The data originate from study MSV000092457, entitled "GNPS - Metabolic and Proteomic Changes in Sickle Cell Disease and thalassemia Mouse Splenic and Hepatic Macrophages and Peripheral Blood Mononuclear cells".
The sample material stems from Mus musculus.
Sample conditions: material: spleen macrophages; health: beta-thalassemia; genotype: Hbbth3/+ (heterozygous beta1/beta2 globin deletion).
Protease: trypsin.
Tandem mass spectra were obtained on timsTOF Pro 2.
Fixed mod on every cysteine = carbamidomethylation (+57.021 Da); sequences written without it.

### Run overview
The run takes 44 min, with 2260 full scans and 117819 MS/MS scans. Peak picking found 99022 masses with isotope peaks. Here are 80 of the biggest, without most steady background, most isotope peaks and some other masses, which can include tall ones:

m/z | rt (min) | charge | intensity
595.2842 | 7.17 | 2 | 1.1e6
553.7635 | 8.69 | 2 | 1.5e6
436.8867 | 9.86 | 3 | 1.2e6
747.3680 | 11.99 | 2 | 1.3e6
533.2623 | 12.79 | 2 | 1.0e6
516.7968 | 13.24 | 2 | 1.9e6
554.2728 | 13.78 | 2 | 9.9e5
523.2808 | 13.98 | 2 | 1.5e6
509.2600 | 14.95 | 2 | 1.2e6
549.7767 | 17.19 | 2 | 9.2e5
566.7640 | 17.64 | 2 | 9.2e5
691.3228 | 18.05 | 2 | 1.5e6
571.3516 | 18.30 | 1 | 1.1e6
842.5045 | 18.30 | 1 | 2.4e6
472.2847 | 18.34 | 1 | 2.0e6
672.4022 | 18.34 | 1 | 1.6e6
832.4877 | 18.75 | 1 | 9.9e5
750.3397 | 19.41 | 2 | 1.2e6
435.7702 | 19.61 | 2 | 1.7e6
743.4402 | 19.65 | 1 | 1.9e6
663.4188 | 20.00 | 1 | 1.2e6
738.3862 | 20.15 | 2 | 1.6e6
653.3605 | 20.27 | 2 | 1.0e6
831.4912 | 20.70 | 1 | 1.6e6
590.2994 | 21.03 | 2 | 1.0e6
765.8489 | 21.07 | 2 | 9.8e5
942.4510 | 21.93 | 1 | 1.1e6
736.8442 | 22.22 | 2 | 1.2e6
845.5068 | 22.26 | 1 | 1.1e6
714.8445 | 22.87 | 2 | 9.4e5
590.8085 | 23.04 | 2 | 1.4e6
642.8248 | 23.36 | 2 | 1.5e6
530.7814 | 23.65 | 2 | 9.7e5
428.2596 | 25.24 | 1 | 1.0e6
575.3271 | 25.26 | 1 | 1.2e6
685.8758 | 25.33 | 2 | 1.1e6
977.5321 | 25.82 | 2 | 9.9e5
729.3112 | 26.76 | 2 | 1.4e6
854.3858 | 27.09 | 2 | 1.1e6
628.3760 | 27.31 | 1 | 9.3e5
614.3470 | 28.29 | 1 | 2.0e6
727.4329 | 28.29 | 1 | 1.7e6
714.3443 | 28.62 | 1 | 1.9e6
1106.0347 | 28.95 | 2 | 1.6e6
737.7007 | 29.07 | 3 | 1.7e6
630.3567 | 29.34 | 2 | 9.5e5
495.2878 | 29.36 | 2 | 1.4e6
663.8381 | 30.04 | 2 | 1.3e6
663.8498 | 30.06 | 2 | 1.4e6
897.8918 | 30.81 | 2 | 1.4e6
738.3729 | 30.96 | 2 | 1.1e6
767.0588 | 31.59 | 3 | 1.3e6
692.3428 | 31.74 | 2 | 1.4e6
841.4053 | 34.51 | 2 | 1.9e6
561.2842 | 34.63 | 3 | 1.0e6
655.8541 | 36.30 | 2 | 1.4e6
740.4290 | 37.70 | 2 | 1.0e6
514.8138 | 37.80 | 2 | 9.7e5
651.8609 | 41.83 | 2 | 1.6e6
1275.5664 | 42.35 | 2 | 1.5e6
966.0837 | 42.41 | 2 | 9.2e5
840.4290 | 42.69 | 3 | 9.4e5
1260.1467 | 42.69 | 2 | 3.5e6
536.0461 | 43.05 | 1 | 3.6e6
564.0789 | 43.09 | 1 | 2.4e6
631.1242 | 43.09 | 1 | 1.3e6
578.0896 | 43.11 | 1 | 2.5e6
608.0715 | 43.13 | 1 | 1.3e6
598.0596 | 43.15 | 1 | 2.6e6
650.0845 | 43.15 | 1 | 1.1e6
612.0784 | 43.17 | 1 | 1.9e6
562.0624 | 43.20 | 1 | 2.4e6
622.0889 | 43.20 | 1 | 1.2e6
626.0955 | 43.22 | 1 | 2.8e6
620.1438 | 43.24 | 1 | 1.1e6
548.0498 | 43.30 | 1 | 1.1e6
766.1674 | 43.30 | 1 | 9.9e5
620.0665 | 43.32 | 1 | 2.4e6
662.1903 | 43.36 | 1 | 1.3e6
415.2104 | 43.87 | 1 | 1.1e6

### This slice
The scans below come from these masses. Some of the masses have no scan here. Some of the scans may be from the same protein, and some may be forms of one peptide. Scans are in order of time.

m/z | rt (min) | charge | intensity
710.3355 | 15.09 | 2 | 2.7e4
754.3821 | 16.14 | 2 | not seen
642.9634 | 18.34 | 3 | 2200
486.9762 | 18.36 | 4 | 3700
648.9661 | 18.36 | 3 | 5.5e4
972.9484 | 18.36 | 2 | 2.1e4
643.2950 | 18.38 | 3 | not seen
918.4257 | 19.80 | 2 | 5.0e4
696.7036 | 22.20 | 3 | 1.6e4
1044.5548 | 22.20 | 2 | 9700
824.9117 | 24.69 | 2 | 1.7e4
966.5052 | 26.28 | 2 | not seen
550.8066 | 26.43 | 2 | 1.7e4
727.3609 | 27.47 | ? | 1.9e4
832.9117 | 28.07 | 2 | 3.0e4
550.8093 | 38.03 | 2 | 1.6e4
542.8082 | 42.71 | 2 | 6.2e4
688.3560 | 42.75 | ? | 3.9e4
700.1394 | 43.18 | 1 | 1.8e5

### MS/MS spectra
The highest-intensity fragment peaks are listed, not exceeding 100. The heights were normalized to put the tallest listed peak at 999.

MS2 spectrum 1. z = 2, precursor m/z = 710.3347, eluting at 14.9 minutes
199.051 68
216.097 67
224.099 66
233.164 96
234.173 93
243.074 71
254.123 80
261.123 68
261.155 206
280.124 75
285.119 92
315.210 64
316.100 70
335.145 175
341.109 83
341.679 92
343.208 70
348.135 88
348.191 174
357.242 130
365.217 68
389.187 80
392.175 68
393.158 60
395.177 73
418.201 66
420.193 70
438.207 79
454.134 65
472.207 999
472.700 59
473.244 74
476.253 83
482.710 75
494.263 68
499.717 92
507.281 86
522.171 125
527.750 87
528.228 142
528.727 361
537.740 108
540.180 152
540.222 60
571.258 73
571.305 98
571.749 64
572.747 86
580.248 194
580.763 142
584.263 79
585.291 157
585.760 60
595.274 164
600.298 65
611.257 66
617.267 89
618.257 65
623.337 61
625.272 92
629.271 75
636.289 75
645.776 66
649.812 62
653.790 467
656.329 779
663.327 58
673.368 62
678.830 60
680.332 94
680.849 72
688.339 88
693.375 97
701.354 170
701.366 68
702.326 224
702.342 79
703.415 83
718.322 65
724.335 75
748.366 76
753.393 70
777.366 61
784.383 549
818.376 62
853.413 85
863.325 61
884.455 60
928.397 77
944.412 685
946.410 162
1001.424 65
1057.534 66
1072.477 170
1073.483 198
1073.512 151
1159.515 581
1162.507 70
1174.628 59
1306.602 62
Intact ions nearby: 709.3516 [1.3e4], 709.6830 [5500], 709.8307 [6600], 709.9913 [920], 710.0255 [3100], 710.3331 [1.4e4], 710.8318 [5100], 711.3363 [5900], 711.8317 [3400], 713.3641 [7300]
Likeliest peptide: LFSQCQAIHCR (0.99)
Ions assigned: 335.145 y2 +CR, 472.207 y3 +H, 585.291 y4 +I, 656.329 y5 +A, 784.383 y6 +Q, 944.412 y7 +C, 1072.477 y8 +Q, 1159.515 y9 +S, 580.248 y9²⁺, 1306.602 y10 +F, 653.790 y10²⁺, 261.155 b2 +LF, 348.191 b3 +S, 476.253 b4 +Q, 636.289 b5 +C, 528.228 y8-NH3²⁺, 571.258 y9-H2O²⁺, 571.749 y9-NH3²⁺, 233.164 a2, 216.097 internal-SQ, 1073.483 y8 M+1

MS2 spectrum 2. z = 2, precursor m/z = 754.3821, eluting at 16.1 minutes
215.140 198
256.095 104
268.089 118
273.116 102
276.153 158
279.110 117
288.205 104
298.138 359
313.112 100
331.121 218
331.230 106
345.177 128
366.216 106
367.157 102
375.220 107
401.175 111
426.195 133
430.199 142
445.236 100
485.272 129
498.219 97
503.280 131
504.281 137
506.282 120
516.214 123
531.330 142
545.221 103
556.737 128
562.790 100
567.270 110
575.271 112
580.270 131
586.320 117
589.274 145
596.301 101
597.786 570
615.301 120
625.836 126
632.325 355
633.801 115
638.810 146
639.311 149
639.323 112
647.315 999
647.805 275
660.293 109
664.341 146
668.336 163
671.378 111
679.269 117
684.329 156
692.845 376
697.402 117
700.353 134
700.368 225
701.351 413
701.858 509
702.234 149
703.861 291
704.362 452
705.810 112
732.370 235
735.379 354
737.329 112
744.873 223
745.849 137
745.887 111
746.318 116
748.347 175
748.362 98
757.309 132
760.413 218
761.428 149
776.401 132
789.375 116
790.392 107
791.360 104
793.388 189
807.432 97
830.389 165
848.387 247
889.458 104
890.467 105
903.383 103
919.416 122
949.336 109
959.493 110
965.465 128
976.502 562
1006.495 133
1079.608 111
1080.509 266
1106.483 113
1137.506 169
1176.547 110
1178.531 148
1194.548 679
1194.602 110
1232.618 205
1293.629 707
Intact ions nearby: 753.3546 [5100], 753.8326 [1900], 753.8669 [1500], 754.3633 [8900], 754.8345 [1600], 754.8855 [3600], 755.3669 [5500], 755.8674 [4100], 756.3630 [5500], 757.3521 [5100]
Likeliest peptide: TLVW(+31.99)SEKEQVEK (0.90)
Ions assigned: 276.153 y2 +EK, 375.220 y3 +V, 503.280 y4 +Q, 632.325 y5 +E, 760.413 y6 +K, 889.458 y7 +E, 445.236 y7²⁺, 976.502 y8 +S, 1194.548 y9 +W(+31.99), 597.786 y9²⁺, 1293.629 y10 +V, 647.315 y10²⁺, 703.861 y11²⁺ +L, 215.140 b2 +TL, 748.347 b6, 567.270 b9²⁺ +KEQ, 1232.618 b10 +V, 485.272 y4-H2O, 615.301 y5-NH3, 1176.547 y9-H2O, 589.274 y9-NH3²⁺, 638.810 y10-NH3²⁺, 345.177 internal-SEK, 639.311 y10-NH3²⁺ M+1, 704.362 y11²⁺ M+1, 890.467 y7 M+1

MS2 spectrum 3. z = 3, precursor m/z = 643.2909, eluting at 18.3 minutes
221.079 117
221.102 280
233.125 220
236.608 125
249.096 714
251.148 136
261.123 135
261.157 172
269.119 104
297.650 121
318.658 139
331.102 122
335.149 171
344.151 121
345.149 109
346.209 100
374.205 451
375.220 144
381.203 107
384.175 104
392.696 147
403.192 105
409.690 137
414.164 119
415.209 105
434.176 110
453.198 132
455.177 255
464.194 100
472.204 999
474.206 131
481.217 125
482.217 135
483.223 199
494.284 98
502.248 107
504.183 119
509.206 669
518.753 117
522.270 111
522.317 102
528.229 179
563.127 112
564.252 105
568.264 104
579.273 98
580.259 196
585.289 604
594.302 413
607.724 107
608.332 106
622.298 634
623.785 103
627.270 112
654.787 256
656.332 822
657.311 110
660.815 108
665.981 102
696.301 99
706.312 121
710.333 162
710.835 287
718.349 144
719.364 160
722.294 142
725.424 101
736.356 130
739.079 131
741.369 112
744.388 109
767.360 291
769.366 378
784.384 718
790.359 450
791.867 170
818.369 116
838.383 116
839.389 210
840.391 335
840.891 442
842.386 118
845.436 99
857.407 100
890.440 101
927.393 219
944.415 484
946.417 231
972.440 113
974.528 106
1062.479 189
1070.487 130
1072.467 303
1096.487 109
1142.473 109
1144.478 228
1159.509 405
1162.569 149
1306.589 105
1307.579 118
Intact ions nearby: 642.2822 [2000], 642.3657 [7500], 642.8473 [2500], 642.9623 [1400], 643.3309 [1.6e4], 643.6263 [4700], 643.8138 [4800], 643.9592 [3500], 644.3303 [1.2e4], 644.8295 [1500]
Compared with scan 1, this peptide measures about 508.20 Da heavier. The peaks in common include that scan's y4, y5, y6, y7, y8, y9, y9²⁺ and y10. Moved by the same mass: scan 1's b2 to 769.366 (b6 here), b5 to 1144.478 (b9 here).
Likeliest peptide: (-17.03)-QHPYLFSQCQAIHCR (0.99)
Ions assigned: 335.149 y2 +CR, 472.204 y3 +H, 236.608 y3²⁺, 585.289 y4 +I, 656.332 y5 +A, 784.384 y6 +Q, 392.696 y6²⁺, 944.415 y7 +C, 1072.467 y8 +Q, 1159.509 y9 +S, 580.259 y9²⁺, 1306.589 y10 +F, 710.333 y11²⁺ +L, 791.867 y12²⁺ +Y, 840.391 y13²⁺ +P, 249.096 b2 +(-17.03)-QH, 509.206 b4 +PY, 622.298 b5 +L, 769.366 b6 +F, 1144.478 b9 +SQC, 455.177 y3-NH3, 568.264 y4-NH3, 767.360 y6-NH3, 927.393 y7-NH3, 464.194 y7-NH3²⁺, 528.229 y8-NH3²⁺, 1142.473 y9-NH3, 838.383 b7-H2O, 221.102 a2, 481.217 a4, 594.302 a5, 741.369 a6, 233.125 internal-PY-CO, 251.148 internal-IH, 261.123 internal-PY, 261.157 internal-LF, 374.205 internal-PYL, 482.217 internal-AIHC, 504.183 internal-SQCQ, 840.891 y13²⁺ M+1

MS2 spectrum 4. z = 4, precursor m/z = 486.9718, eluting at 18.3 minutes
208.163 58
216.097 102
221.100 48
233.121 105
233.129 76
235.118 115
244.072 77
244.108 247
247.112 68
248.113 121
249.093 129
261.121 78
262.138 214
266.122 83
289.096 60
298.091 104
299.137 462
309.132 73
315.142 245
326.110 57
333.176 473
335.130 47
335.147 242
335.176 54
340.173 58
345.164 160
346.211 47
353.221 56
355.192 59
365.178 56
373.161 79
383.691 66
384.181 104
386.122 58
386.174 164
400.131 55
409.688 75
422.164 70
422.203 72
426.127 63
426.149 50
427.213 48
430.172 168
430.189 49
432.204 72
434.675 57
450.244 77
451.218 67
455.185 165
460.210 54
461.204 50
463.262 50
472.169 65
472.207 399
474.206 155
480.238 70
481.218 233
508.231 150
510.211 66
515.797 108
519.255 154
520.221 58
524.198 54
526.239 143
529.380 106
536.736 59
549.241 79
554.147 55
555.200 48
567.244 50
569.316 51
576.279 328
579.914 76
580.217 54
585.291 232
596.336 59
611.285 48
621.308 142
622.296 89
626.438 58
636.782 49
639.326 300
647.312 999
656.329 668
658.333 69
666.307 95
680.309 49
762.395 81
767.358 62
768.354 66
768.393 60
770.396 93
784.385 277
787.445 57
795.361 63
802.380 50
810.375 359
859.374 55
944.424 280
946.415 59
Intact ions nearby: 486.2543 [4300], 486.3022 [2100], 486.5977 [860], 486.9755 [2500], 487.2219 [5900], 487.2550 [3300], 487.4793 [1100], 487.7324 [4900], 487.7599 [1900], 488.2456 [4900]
Compared with scan 3, the neutral mass is about 17.01 Da heavier. Recurring here: scan 3's y2, y3, y4, y5, y6 and y7.
Likeliest peptide: QHPYLFSQCQAIHCR (0.90)
Ions assigned: 335.147 y2 +CR, 472.207 y3 +H, 585.291 y4 +I, 656.329 y5 +A, 784.385 y6 +Q, 262.138 y6³⁺, 944.424 y7 +C, 536.736 y8²⁺ +Q, 266.122 b2 +QH, 526.239 b4 +PY, 639.326 b5 +L, 455.185 y3-NH3, 767.358 y6-NH3, 384.181 y6-NH3²⁺, 248.113 b2-H2O, 249.093 b2-NH3, 345.164 b3-H2O, 508.231 b4-H2O, 621.308 b5-H2O, 622.296 b5-NH3, 768.393 b6-H2O, 636.782 b10-NH3²⁺, 335.176 a3, 450.244 internal-QAIH
Further peaks fit a co-eluting peptide: YYAGWADK, 2+, precursor 487.22. Ions: 333.176 y3, 519.255 y4, 576.279 y5, 647.312 y6, 810.375 y7

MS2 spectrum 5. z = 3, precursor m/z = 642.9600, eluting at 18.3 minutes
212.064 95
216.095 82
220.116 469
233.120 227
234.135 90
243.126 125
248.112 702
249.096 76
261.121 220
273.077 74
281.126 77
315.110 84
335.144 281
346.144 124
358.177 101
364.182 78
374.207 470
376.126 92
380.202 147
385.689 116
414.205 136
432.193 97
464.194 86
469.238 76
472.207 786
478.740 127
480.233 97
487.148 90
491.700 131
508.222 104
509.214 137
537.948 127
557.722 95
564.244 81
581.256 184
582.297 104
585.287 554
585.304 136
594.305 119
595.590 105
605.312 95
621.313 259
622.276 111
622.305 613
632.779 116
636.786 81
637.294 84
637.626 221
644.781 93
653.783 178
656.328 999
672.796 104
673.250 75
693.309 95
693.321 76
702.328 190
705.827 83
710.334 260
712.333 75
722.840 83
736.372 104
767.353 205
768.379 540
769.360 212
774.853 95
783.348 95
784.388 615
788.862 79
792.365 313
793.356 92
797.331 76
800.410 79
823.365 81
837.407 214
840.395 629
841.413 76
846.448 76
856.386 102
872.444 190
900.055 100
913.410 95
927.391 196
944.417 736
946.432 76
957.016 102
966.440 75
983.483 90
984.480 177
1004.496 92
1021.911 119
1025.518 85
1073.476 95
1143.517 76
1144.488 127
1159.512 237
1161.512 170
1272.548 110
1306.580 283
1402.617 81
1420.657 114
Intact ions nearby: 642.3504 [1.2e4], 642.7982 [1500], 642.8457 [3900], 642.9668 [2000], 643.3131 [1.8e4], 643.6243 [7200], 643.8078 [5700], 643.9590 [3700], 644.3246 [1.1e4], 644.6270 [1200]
Likeliest peptide: unassigned

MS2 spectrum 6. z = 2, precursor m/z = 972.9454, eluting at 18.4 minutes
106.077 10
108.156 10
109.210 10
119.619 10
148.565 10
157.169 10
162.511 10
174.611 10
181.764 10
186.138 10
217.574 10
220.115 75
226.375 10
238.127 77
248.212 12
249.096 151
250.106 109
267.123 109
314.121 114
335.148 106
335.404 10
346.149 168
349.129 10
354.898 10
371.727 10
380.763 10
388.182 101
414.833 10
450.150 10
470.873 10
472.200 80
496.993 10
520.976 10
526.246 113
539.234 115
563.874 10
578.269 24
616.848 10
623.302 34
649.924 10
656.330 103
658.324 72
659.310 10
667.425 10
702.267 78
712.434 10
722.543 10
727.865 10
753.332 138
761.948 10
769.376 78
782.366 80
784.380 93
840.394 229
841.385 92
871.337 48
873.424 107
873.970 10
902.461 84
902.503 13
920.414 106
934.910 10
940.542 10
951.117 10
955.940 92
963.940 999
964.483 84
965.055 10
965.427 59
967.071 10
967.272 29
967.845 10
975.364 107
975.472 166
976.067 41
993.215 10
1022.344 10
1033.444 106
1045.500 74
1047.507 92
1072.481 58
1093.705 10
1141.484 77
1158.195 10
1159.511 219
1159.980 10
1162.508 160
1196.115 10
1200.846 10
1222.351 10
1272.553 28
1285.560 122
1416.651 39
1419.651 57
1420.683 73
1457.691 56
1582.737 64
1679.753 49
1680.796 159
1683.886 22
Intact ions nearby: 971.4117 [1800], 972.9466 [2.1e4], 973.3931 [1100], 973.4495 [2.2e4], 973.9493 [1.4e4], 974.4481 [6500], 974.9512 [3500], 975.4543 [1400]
Same neutral mass as scan 4, in a different charge state and at about the same time. The peaks in common include scan 4's b4, y2, y3, y5 and y6.
Likeliest peptide: QHPYLFSQCQAIHCR (0.99)
Ions assigned: 335.148 y2 +CR, 472.200 y3 +H, 656.330 y5 +AI, 784.380 y6 +Q, 1072.481 y8 +QC, 1159.511 y9 +S, 1419.651 y11 +LF, 1582.737 y12 +Y, 1679.753 y13 +P, 840.394 y13²⁺, 526.246 b4, 873.424 b7 +LFS, 1141.484 y9-H2O, 249.096 b2-NH3, 346.149 b3-NH3, 769.376 b6-NH3, 1272.553 b10-NH3, 238.127 a2, 963.940 p-H2O²⁺

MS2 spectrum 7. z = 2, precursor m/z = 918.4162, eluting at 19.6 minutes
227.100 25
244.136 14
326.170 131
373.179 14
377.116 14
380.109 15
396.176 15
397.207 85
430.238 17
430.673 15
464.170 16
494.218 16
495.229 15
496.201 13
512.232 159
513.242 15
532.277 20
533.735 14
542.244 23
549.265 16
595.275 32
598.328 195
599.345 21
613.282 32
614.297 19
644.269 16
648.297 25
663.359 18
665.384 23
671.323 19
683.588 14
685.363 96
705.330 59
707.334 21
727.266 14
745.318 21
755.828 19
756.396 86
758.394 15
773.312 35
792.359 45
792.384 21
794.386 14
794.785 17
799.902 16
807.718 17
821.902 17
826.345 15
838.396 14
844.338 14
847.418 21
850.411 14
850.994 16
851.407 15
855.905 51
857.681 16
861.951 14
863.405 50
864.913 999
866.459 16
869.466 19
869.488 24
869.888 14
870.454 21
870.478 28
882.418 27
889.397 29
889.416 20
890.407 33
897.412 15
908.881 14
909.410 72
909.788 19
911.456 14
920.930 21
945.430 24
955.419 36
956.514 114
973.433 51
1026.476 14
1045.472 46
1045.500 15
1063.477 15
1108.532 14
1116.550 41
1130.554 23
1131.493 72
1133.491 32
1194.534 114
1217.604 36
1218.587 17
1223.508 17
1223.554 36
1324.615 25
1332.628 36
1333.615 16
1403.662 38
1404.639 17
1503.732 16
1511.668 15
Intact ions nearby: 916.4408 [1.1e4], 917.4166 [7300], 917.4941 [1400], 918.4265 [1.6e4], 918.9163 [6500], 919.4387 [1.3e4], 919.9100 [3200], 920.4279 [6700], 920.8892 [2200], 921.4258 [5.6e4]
Likeliest peptide: PEVADTCSLASP(+15.99)ASVCR (0.70)
Ions assigned: 705.330 y6, 792.359 y7 +S, 863.405 y8 +A, 1223.554 y11 +CSL, 1324.615 y12 +T, 755.828 y14²⁺ +AD, 869.888 y16²⁺ +EV, 227.100 b2 +PE, 326.170 b3 +V, 397.207 b4 +A, 512.232 b5 +D, 613.282 b6 +T, 773.312 b7 +C, 973.433 b9 +SL, 1131.493 b11 +AS, 1045.500 y10-H2O, 494.218 b5-H2O, 595.275 b6-H2O, 955.419 b9-H2O, 1026.476 b10-H2O, 745.318 a7, 945.430 a9, 909.410 p-H2O²⁺

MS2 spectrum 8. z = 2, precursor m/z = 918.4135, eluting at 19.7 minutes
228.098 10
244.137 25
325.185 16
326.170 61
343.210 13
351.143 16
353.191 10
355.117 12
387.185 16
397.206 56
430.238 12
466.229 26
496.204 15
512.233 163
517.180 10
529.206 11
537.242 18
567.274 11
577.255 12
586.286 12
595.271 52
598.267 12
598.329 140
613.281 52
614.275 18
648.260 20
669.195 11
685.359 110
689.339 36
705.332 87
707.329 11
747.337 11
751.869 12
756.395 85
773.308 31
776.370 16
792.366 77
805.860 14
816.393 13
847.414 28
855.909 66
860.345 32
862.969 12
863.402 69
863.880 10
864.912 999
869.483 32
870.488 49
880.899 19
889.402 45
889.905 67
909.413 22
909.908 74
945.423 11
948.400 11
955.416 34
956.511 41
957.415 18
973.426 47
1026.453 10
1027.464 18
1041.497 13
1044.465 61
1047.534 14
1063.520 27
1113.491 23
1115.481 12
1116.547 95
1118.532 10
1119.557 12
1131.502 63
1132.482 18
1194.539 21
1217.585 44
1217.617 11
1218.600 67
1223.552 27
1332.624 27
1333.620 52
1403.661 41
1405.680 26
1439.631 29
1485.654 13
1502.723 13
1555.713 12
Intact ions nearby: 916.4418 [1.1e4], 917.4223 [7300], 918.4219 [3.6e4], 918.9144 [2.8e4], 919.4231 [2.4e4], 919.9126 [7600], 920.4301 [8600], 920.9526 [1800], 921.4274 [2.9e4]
Likeliest peptide: unidentified

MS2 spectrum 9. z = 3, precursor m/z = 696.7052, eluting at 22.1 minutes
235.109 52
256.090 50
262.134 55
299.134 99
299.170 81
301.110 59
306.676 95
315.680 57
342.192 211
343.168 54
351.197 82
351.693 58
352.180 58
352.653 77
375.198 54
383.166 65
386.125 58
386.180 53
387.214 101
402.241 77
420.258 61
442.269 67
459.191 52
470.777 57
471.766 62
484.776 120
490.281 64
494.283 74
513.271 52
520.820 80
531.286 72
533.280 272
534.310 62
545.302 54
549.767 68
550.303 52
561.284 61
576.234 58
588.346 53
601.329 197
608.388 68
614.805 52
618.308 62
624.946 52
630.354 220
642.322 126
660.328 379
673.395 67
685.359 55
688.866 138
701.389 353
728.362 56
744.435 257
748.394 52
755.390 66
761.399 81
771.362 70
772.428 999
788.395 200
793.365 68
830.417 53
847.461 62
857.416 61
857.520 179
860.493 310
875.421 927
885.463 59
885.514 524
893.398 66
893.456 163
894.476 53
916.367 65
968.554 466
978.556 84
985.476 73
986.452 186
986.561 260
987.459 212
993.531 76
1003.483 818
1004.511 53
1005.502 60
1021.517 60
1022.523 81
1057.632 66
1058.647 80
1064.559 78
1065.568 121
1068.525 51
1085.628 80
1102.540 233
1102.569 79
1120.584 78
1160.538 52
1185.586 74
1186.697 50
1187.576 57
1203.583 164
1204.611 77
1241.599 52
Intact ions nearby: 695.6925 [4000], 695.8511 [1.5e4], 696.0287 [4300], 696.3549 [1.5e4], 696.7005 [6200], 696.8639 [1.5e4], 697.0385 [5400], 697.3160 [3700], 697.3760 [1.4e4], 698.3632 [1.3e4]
Likeliest peptide: RTLTGTAALTVQSQEENLR (0.99)
Ions assigned: 402.241 y3 +NLR, 531.286 y4 +E, 660.328 y5 +E, 788.395 y6 +Q, 875.421 y7 +S, 1003.483 y8 +Q, 1102.540 y9 +V, 1203.583 y10 +T, 630.354 b6, 315.680 b6²⁺, 701.389 b7 +A, 351.197 b7²⁺, 772.428 b8 +A, 885.514 b9 +L, 986.561 b10 +T, 1085.628 b11 +V, 513.271 y4-H2O, 642.322 y5-H2O, 771.362 y6-NH3, 386.180 y6-NH3²⁺, 857.416 y7-H2O, 985.476 y8-H2O, 986.452 y8-NH3, 1185.586 y10-H2O, 685.359 y12-H2O²⁺, 306.676 b6-H2O²⁺, 342.192 b7-H2O²⁺, 755.390 b8-NH3, 968.554 b10-H2O, 484.776 b10-H2O²⁺, 534.310 b11-H2O²⁺, 673.395 a7, 744.435 a8, 857.520 a9, 1057.632 a11, 987.459 y8-NH3 M+1

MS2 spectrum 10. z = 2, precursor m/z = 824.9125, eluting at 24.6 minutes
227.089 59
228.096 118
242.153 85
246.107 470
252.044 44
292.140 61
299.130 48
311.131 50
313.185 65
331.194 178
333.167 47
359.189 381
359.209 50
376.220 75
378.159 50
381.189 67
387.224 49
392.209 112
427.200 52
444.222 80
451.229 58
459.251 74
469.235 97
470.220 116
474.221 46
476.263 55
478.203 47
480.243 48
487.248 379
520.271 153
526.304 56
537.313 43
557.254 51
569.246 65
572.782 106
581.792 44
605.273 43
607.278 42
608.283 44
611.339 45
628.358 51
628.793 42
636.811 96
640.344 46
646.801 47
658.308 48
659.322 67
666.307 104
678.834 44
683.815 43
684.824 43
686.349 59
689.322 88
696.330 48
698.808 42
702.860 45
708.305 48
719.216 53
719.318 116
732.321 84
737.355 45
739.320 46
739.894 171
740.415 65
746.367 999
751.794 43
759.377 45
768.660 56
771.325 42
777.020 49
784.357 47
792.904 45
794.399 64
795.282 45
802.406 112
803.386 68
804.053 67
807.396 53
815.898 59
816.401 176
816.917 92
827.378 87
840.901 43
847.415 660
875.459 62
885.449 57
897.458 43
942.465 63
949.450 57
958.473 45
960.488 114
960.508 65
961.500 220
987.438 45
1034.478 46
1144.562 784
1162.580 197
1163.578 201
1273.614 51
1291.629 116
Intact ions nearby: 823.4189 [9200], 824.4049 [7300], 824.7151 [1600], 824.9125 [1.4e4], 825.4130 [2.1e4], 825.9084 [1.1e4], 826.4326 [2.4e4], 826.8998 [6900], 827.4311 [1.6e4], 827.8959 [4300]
Likeliest peptide: SSALQW(+15.99)LTPEQTSGK (0.90)
Ions assigned: 392.209 y4, 520.271 y5 +Q, 746.367 y7 +PE, 847.415 y8 +T, 960.508 y9 +L, 1162.580 y10 +W(+15.99), 581.792 y10²⁺, 246.107 b3 +SSA, 359.189 b4 +L, 487.248 b5 +Q, 689.322 b6 +W(+15.99), 802.406 b7 +L, 1144.562 y10-H2O, 572.782 y10-H2O²⁺, 1273.614 y11-NH3, 636.811 y11-H2O²⁺, 228.096 b3-H2O, 469.235 b5-H2O, 470.220 b5-NH3, 885.449 b8-H2O, 331.194 a4, 459.251 a5, 815.898 p-H2O²⁺, 816.401 p-NH3²⁺, 313.185 internal-ALQ, 444.222 internal-LQW(+15.99), 1163.578 y10 M+1

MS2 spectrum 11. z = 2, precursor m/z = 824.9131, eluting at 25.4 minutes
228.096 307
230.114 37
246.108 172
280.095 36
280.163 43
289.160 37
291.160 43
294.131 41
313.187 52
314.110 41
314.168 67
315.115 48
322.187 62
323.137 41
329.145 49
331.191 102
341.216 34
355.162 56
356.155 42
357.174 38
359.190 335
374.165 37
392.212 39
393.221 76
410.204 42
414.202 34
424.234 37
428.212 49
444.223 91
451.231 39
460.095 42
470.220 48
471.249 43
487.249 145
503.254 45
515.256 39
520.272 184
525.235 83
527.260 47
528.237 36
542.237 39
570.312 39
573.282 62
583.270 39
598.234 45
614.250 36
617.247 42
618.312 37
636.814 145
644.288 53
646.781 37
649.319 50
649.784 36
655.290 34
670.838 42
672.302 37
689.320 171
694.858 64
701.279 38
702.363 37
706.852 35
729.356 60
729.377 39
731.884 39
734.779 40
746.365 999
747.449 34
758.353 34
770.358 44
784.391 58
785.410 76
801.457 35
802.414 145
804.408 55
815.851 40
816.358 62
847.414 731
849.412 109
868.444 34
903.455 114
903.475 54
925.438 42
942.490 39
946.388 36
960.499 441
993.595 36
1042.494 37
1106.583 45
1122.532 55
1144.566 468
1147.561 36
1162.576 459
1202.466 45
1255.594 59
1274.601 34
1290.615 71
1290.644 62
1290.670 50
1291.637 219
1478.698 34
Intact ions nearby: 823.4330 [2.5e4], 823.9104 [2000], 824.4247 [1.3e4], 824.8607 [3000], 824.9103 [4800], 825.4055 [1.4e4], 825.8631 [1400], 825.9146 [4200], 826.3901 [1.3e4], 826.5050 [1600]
The same precursor as scan 10. Shared peaks include scan 10's b6, b7, y4, y5, y7, y8, y9 and y10.
Likeliest peptide: SSALQW(+15.99)LTPEQTSGK (0.90)
Ions assigned: 392.212 y4, 520.272 y5 +Q, 649.319 y6 +E, 746.365 y7 +P, 847.414 y8 +T, 960.499 y9 +L, 1162.576 y10 +W(+15.99), 1290.644 y11 +Q, 702.363 y12²⁺ +L, 246.108 b3 +SSA, 359.190 b4 +L, 487.249 b5 +Q, 689.320 b6 +W(+15.99), 802.414 b7 +L, 903.455 b8 +T, 942.490 y9-H2O, 1144.566 y10-H2O, 573.282 y10-NH3²⁺, 636.814 y11-H2O²⁺, 228.096 b3-H2O, 470.220 b5-NH3, 672.302 b6-NH3, 784.391 b7-H2O, 230.114 internal-QT, 313.187 internal-ALQ, 355.162 internal-PEQ, 374.165 internal-QTSG, 444.223 internal-LQW(+15.99)

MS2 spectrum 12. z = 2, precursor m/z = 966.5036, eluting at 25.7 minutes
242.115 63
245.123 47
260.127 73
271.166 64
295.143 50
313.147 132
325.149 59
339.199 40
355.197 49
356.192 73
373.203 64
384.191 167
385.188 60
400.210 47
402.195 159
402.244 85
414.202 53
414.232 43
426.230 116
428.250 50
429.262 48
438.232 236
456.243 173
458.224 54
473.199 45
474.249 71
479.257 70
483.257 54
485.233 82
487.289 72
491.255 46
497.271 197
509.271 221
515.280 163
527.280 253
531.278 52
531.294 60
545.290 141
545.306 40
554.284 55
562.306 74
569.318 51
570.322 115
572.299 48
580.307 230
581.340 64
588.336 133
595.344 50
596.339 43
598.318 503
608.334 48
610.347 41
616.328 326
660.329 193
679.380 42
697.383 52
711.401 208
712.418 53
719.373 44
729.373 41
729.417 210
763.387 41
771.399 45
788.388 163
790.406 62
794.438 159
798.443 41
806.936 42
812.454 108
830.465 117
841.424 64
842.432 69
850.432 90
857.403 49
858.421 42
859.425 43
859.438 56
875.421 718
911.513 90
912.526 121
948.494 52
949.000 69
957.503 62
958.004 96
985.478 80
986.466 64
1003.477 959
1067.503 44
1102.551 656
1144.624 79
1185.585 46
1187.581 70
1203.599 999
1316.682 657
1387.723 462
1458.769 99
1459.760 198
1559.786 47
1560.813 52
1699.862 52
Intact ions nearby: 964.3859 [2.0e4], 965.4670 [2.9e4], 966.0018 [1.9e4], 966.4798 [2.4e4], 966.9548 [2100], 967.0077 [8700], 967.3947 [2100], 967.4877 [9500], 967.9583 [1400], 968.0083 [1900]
Relative to scan 9, the neutral mass is about 156.10 Da lighter. Shared peaks include scan 9's y3, y4, y5, y6, y7, y8, y9 and y10. Moved by the same mass: that scan's b6 to 474.249 (b5 here), b7 to 545.290 (b6 here), b8 to 616.328 (b7 here), b9 to 729.417 (b8 here), b10 to 830.465 (b9 here).
Likeliest peptide: TLTGTAALTVQSQEENLR (0.99)
Ions assigned: 402.244 y3 +NLR, 531.294 y4 +E, 660.329 y5 +E, 788.388 y6 +Q, 875.421 y7 +S, 1003.477 y8 +Q, 1102.551 y9 +V, 1203.599 y10 +T, 1316.682 y11 +L, 1387.723 y12 +A, 1458.769 y13 +A, 1559.786 y14 +T, 859.438 y16²⁺ +TG, 373.203 b4, 474.249 b5 +T, 545.290 b6 +A, 616.328 b7 +A, 729.417 b8 +L, 830.465 b9 +T, 1144.624 b12 +VQS, 857.403 y7-H2O, 985.478 y8-H2O, 986.466 y8-NH3, 1185.585 y10-H2O, 771.399 y14-H2O²⁺, 1699.862 y16-H2O, 850.432 y16-H2O²⁺, 355.197 b4-H2O, 456.243 b5-H2O, 527.280 b6-H2O, 598.318 b7-H2O, 711.401 b8-H2O, 812.454 b9-H2O, 911.513 b10-H2O, 588.336 a7, 957.503 p-H2O²⁺, 958.004 p-NH3²⁺, 473.199 internal-QSQE

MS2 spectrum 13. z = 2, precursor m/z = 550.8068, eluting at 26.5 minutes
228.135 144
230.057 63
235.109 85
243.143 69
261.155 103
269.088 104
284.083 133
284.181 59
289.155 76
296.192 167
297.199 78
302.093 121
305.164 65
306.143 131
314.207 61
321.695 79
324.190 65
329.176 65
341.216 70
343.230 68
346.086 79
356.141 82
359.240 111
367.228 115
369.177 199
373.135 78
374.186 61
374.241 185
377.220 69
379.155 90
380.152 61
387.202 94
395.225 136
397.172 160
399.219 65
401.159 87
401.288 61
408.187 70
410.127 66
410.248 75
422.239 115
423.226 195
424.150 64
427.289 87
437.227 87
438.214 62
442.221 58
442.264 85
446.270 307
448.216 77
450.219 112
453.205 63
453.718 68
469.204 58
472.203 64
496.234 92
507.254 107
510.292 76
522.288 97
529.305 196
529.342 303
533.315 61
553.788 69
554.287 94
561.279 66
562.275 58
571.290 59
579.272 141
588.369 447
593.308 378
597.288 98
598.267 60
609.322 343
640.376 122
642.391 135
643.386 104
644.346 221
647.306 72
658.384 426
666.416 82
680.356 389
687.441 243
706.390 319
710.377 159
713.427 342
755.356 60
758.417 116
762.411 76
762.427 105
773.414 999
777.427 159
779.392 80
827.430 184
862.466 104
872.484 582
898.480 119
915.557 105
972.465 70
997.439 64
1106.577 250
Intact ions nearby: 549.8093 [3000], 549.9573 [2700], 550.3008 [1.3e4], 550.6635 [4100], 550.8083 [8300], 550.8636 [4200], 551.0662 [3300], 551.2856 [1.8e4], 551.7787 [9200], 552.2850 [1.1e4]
Likeliest peptide: (-18.01)-ELVALM(+15.99)SAIR (0.35)
Ions assigned: 359.240 y3 +AIR, 446.270 y4 +S, 593.308 y5 +M(+15.99), 706.390 y6 +L, 777.427 y7 +A, 324.190 b3 +(-18.01)-ELV, 395.225 b4 +A, 529.305 y5-CH4SO, 642.391 y6-CH4SO, 713.427 y7-CH4SO, 377.220 b4-H2O, 296.192 a3

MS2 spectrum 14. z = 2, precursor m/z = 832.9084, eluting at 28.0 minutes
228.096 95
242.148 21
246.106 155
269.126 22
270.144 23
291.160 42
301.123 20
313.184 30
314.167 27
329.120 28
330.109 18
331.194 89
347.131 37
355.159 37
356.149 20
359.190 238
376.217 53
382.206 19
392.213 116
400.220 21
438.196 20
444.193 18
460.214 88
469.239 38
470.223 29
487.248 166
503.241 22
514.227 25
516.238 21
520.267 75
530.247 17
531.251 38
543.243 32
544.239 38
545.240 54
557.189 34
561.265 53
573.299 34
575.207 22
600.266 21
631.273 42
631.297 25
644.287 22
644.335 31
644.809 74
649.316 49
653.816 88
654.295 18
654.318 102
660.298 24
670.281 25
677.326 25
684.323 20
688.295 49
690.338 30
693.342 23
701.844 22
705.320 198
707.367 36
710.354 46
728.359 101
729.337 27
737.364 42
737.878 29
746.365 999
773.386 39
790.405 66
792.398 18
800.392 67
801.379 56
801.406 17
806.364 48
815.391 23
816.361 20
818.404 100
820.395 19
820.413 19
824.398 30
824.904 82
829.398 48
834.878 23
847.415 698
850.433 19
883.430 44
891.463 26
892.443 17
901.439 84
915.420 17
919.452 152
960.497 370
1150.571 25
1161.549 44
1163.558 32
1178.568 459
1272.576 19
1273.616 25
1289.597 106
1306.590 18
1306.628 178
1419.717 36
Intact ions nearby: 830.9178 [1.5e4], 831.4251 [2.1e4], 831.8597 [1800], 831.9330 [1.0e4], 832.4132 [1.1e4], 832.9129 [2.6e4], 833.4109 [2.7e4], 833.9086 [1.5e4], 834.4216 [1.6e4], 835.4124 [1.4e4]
Relative to scan 11, this peptide measures about 15.99 Da heavier. Shared peaks include that scan's b4, b5, y4, y5, y6, y7, y8 and y9. Moved by the same mass: scan 11's b6 to 705.320, b7 to 818.404, b8 to 919.452, y10 to 1178.568, y11 to 1306.628.
Likeliest peptide: SSALQW(+31.99)LTPEQTSGK (0.90)
Ions assigned: 392.213 y4, 520.267 y5 +Q, 649.316 y6 +E, 746.365 y7 +P, 847.415 y8 +T, 960.497 y9 +L, 1178.568 y10 +W(+31.99), 1306.628 y11 +Q, 653.816 y11²⁺, 1419.717 y12 +L, 710.354 y12²⁺, 246.106 b3 +SSA, 359.190 b4 +L, 487.248 b5 +Q, 705.320 b6 +W(+31.99), 818.404 b7 +L, 919.452 b8 +T, 1273.616 b11 +PEQ, 503.241 y5-NH3, 631.297 y6-H2O, 728.359 y7-H2O, 729.337 y7-NH3, 829.398 y8-H2O, 1161.549 y10-NH3, 1289.597 y11-NH3, 644.809 y11-H2O²⁺, 701.844 y12-NH3²⁺, 737.364 y13-NH3²⁺, 228.096 b3-H2O, 469.239 b5-H2O, 470.223 b5-NH3, 688.295 b6-NH3, 800.392 b7-H2O, 801.379 b7-NH3, 901.439 b8-H2O, 677.326 a6, 790.405 a7, 824.398 p-NH3²⁺, 242.148 internal-LQ, 355.159 internal-PEQ, 400.220 internal-SALQ, 543.243 internal-PEQTS, 561.265 internal-QW(+31.99)LT, 573.299 internal-LQW(+31.99)L, 600.266 internal-PEQTSG, 654.318 y11²⁺ M+1

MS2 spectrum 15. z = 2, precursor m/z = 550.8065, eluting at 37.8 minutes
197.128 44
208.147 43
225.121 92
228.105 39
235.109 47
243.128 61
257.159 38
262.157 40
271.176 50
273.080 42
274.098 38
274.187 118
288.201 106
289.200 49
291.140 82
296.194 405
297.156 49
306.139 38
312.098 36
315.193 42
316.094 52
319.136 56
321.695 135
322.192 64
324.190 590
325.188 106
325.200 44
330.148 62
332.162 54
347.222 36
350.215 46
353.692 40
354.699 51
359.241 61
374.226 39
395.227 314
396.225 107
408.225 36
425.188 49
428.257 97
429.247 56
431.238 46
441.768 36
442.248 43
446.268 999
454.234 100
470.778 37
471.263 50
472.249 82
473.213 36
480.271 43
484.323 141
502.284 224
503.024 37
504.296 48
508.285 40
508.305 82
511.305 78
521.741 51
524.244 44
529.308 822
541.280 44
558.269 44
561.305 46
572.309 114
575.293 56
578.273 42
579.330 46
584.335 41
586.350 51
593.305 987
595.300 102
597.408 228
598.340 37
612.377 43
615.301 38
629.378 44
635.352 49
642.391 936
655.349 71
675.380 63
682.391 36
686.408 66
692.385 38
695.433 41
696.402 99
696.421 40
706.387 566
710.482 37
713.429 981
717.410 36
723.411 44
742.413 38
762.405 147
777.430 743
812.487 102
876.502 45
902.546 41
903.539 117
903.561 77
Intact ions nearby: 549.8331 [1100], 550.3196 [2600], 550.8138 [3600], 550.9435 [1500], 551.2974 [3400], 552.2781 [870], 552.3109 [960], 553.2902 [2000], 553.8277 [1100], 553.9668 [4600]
Likeliest peptide: (-18.01)-ELVALM(+15.99)SAIR (0.75)
Ions assigned: 288.201 y2 +IR, 359.241 y3 +A, 446.268 y4 +S, 593.305 y5 +M(+15.99), 297.156 y5²⁺, 706.387 y6 +L, 353.692 y6²⁺, 777.430 y7 +A, 876.502 y8 +V, 225.121 b2 +(-18.01)-EL, 324.190 b3 +V, 395.227 b4 +A, 508.305 b5 +L, 655.349 b6 +M(+15.99), 271.176 y2-NH3, 428.257 y4-H2O, 429.247 y4-NH3, 529.308 y5-CH4SO, 575.293 y5-H2O, 642.391 y6-CH4SO, 713.429 y7-CH4SO, 197.128 a2, 296.194 a3, 332.162 internal-ALM(+15.99)

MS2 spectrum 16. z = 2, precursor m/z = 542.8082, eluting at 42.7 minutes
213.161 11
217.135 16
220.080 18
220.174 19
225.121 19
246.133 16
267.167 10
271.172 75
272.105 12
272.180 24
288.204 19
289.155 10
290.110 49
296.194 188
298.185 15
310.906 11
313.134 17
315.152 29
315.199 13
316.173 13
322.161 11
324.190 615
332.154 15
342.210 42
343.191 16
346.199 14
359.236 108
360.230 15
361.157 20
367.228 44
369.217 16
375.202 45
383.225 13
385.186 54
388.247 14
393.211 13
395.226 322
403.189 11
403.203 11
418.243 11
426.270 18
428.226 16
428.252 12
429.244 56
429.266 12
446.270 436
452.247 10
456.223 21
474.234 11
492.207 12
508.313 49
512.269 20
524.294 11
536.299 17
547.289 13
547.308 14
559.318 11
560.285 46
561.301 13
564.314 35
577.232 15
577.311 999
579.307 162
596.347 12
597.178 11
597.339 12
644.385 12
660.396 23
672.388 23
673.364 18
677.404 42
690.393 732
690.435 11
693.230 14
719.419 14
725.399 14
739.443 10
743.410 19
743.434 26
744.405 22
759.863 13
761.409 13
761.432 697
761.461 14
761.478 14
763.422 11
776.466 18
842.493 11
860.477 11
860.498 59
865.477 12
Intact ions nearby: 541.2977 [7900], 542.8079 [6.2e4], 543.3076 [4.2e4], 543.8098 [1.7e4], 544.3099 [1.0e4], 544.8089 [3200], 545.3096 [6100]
Likeliest peptide: (-18.01)-ELVALMSAIR (0.75)
Ions assigned: 288.204 y2 +IR, 359.236 y3 +A, 446.270 y4 +S, 577.311 y5 +M, 289.155 y5²⁺, 690.393 y6 +L, 761.432 y7 +A, 860.498 y8 +V, 225.121 b2 +(-18.01)-EL, 324.190 b3 +V, 395.226 b4 +A, 508.313 b5 +L, 271.172 y2-NH3, 342.210 y3-NH3, 429.244 y4-NH3, 560.285 y5-NH3, 672.388 y6-H2O, 673.364 y6-NH3, 743.434 y7-H2O, 744.405 y7-NH3, 842.493 y8-H2O, 296.194 a3, 213.161 internal-LV

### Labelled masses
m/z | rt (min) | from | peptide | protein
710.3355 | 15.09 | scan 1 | LFSQCQAIHCR | Lta4h
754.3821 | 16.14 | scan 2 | TLVW(+31.99)SEKEQVEK | Lta4h
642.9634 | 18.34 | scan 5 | unlabelled | -
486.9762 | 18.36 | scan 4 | QHPYLFSQCQAIHCR | Lta4h
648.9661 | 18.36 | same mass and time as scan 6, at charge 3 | QHPYLFSQCQAIHCR | Lta4h
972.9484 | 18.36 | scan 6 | QHPYLFSQCQAIHCR | Lta4h
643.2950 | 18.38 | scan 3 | (-17.03)-QHPYLFSQCQAIHCR | Lta4h
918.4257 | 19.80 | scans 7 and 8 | PEVADTCSLASP(+15.99)ASVCR (uncertain) | Lta4h, if the peptide is right
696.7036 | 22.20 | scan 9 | RTLTGTAALTVQSQEENLR | Lta4h
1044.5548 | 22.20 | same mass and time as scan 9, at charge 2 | RTLTGTAALTVQSQEENLR | Lta4h
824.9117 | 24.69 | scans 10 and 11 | SSALQW(+15.99)LTPEQTSGK | Lta4h
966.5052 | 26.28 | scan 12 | TLTGTAALTVQSQEENLR | Lta4h
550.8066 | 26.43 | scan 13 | (-18.01)-ELVALM(+15.99)SAIR (only a guess) | Lta4h, if the peptide is right
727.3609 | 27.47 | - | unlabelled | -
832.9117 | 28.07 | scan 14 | SSALQW(+31.99)LTPEQTSGK | Lta4h
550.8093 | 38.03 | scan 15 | (-18.01)-ELVALM(+15.99)SAIR (uncertain) | Lta4h, if the peptide is right
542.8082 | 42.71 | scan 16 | (-18.01)-ELVALMSAIR (uncertain) | Lta4h, if the peptide is right
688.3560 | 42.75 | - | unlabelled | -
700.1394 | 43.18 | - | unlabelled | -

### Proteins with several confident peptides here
- Scans 1, 2, 3, 4, 6, 9, 10, 11, 12 and 14: 6 peptides of Leukotriene A-4 hydrolase (Lta4h, P24527). These scans cover residues 33-51, 113-142 and 219-230 of its 611 residues. Scans 7, 13, 15 and 16 may belong here too.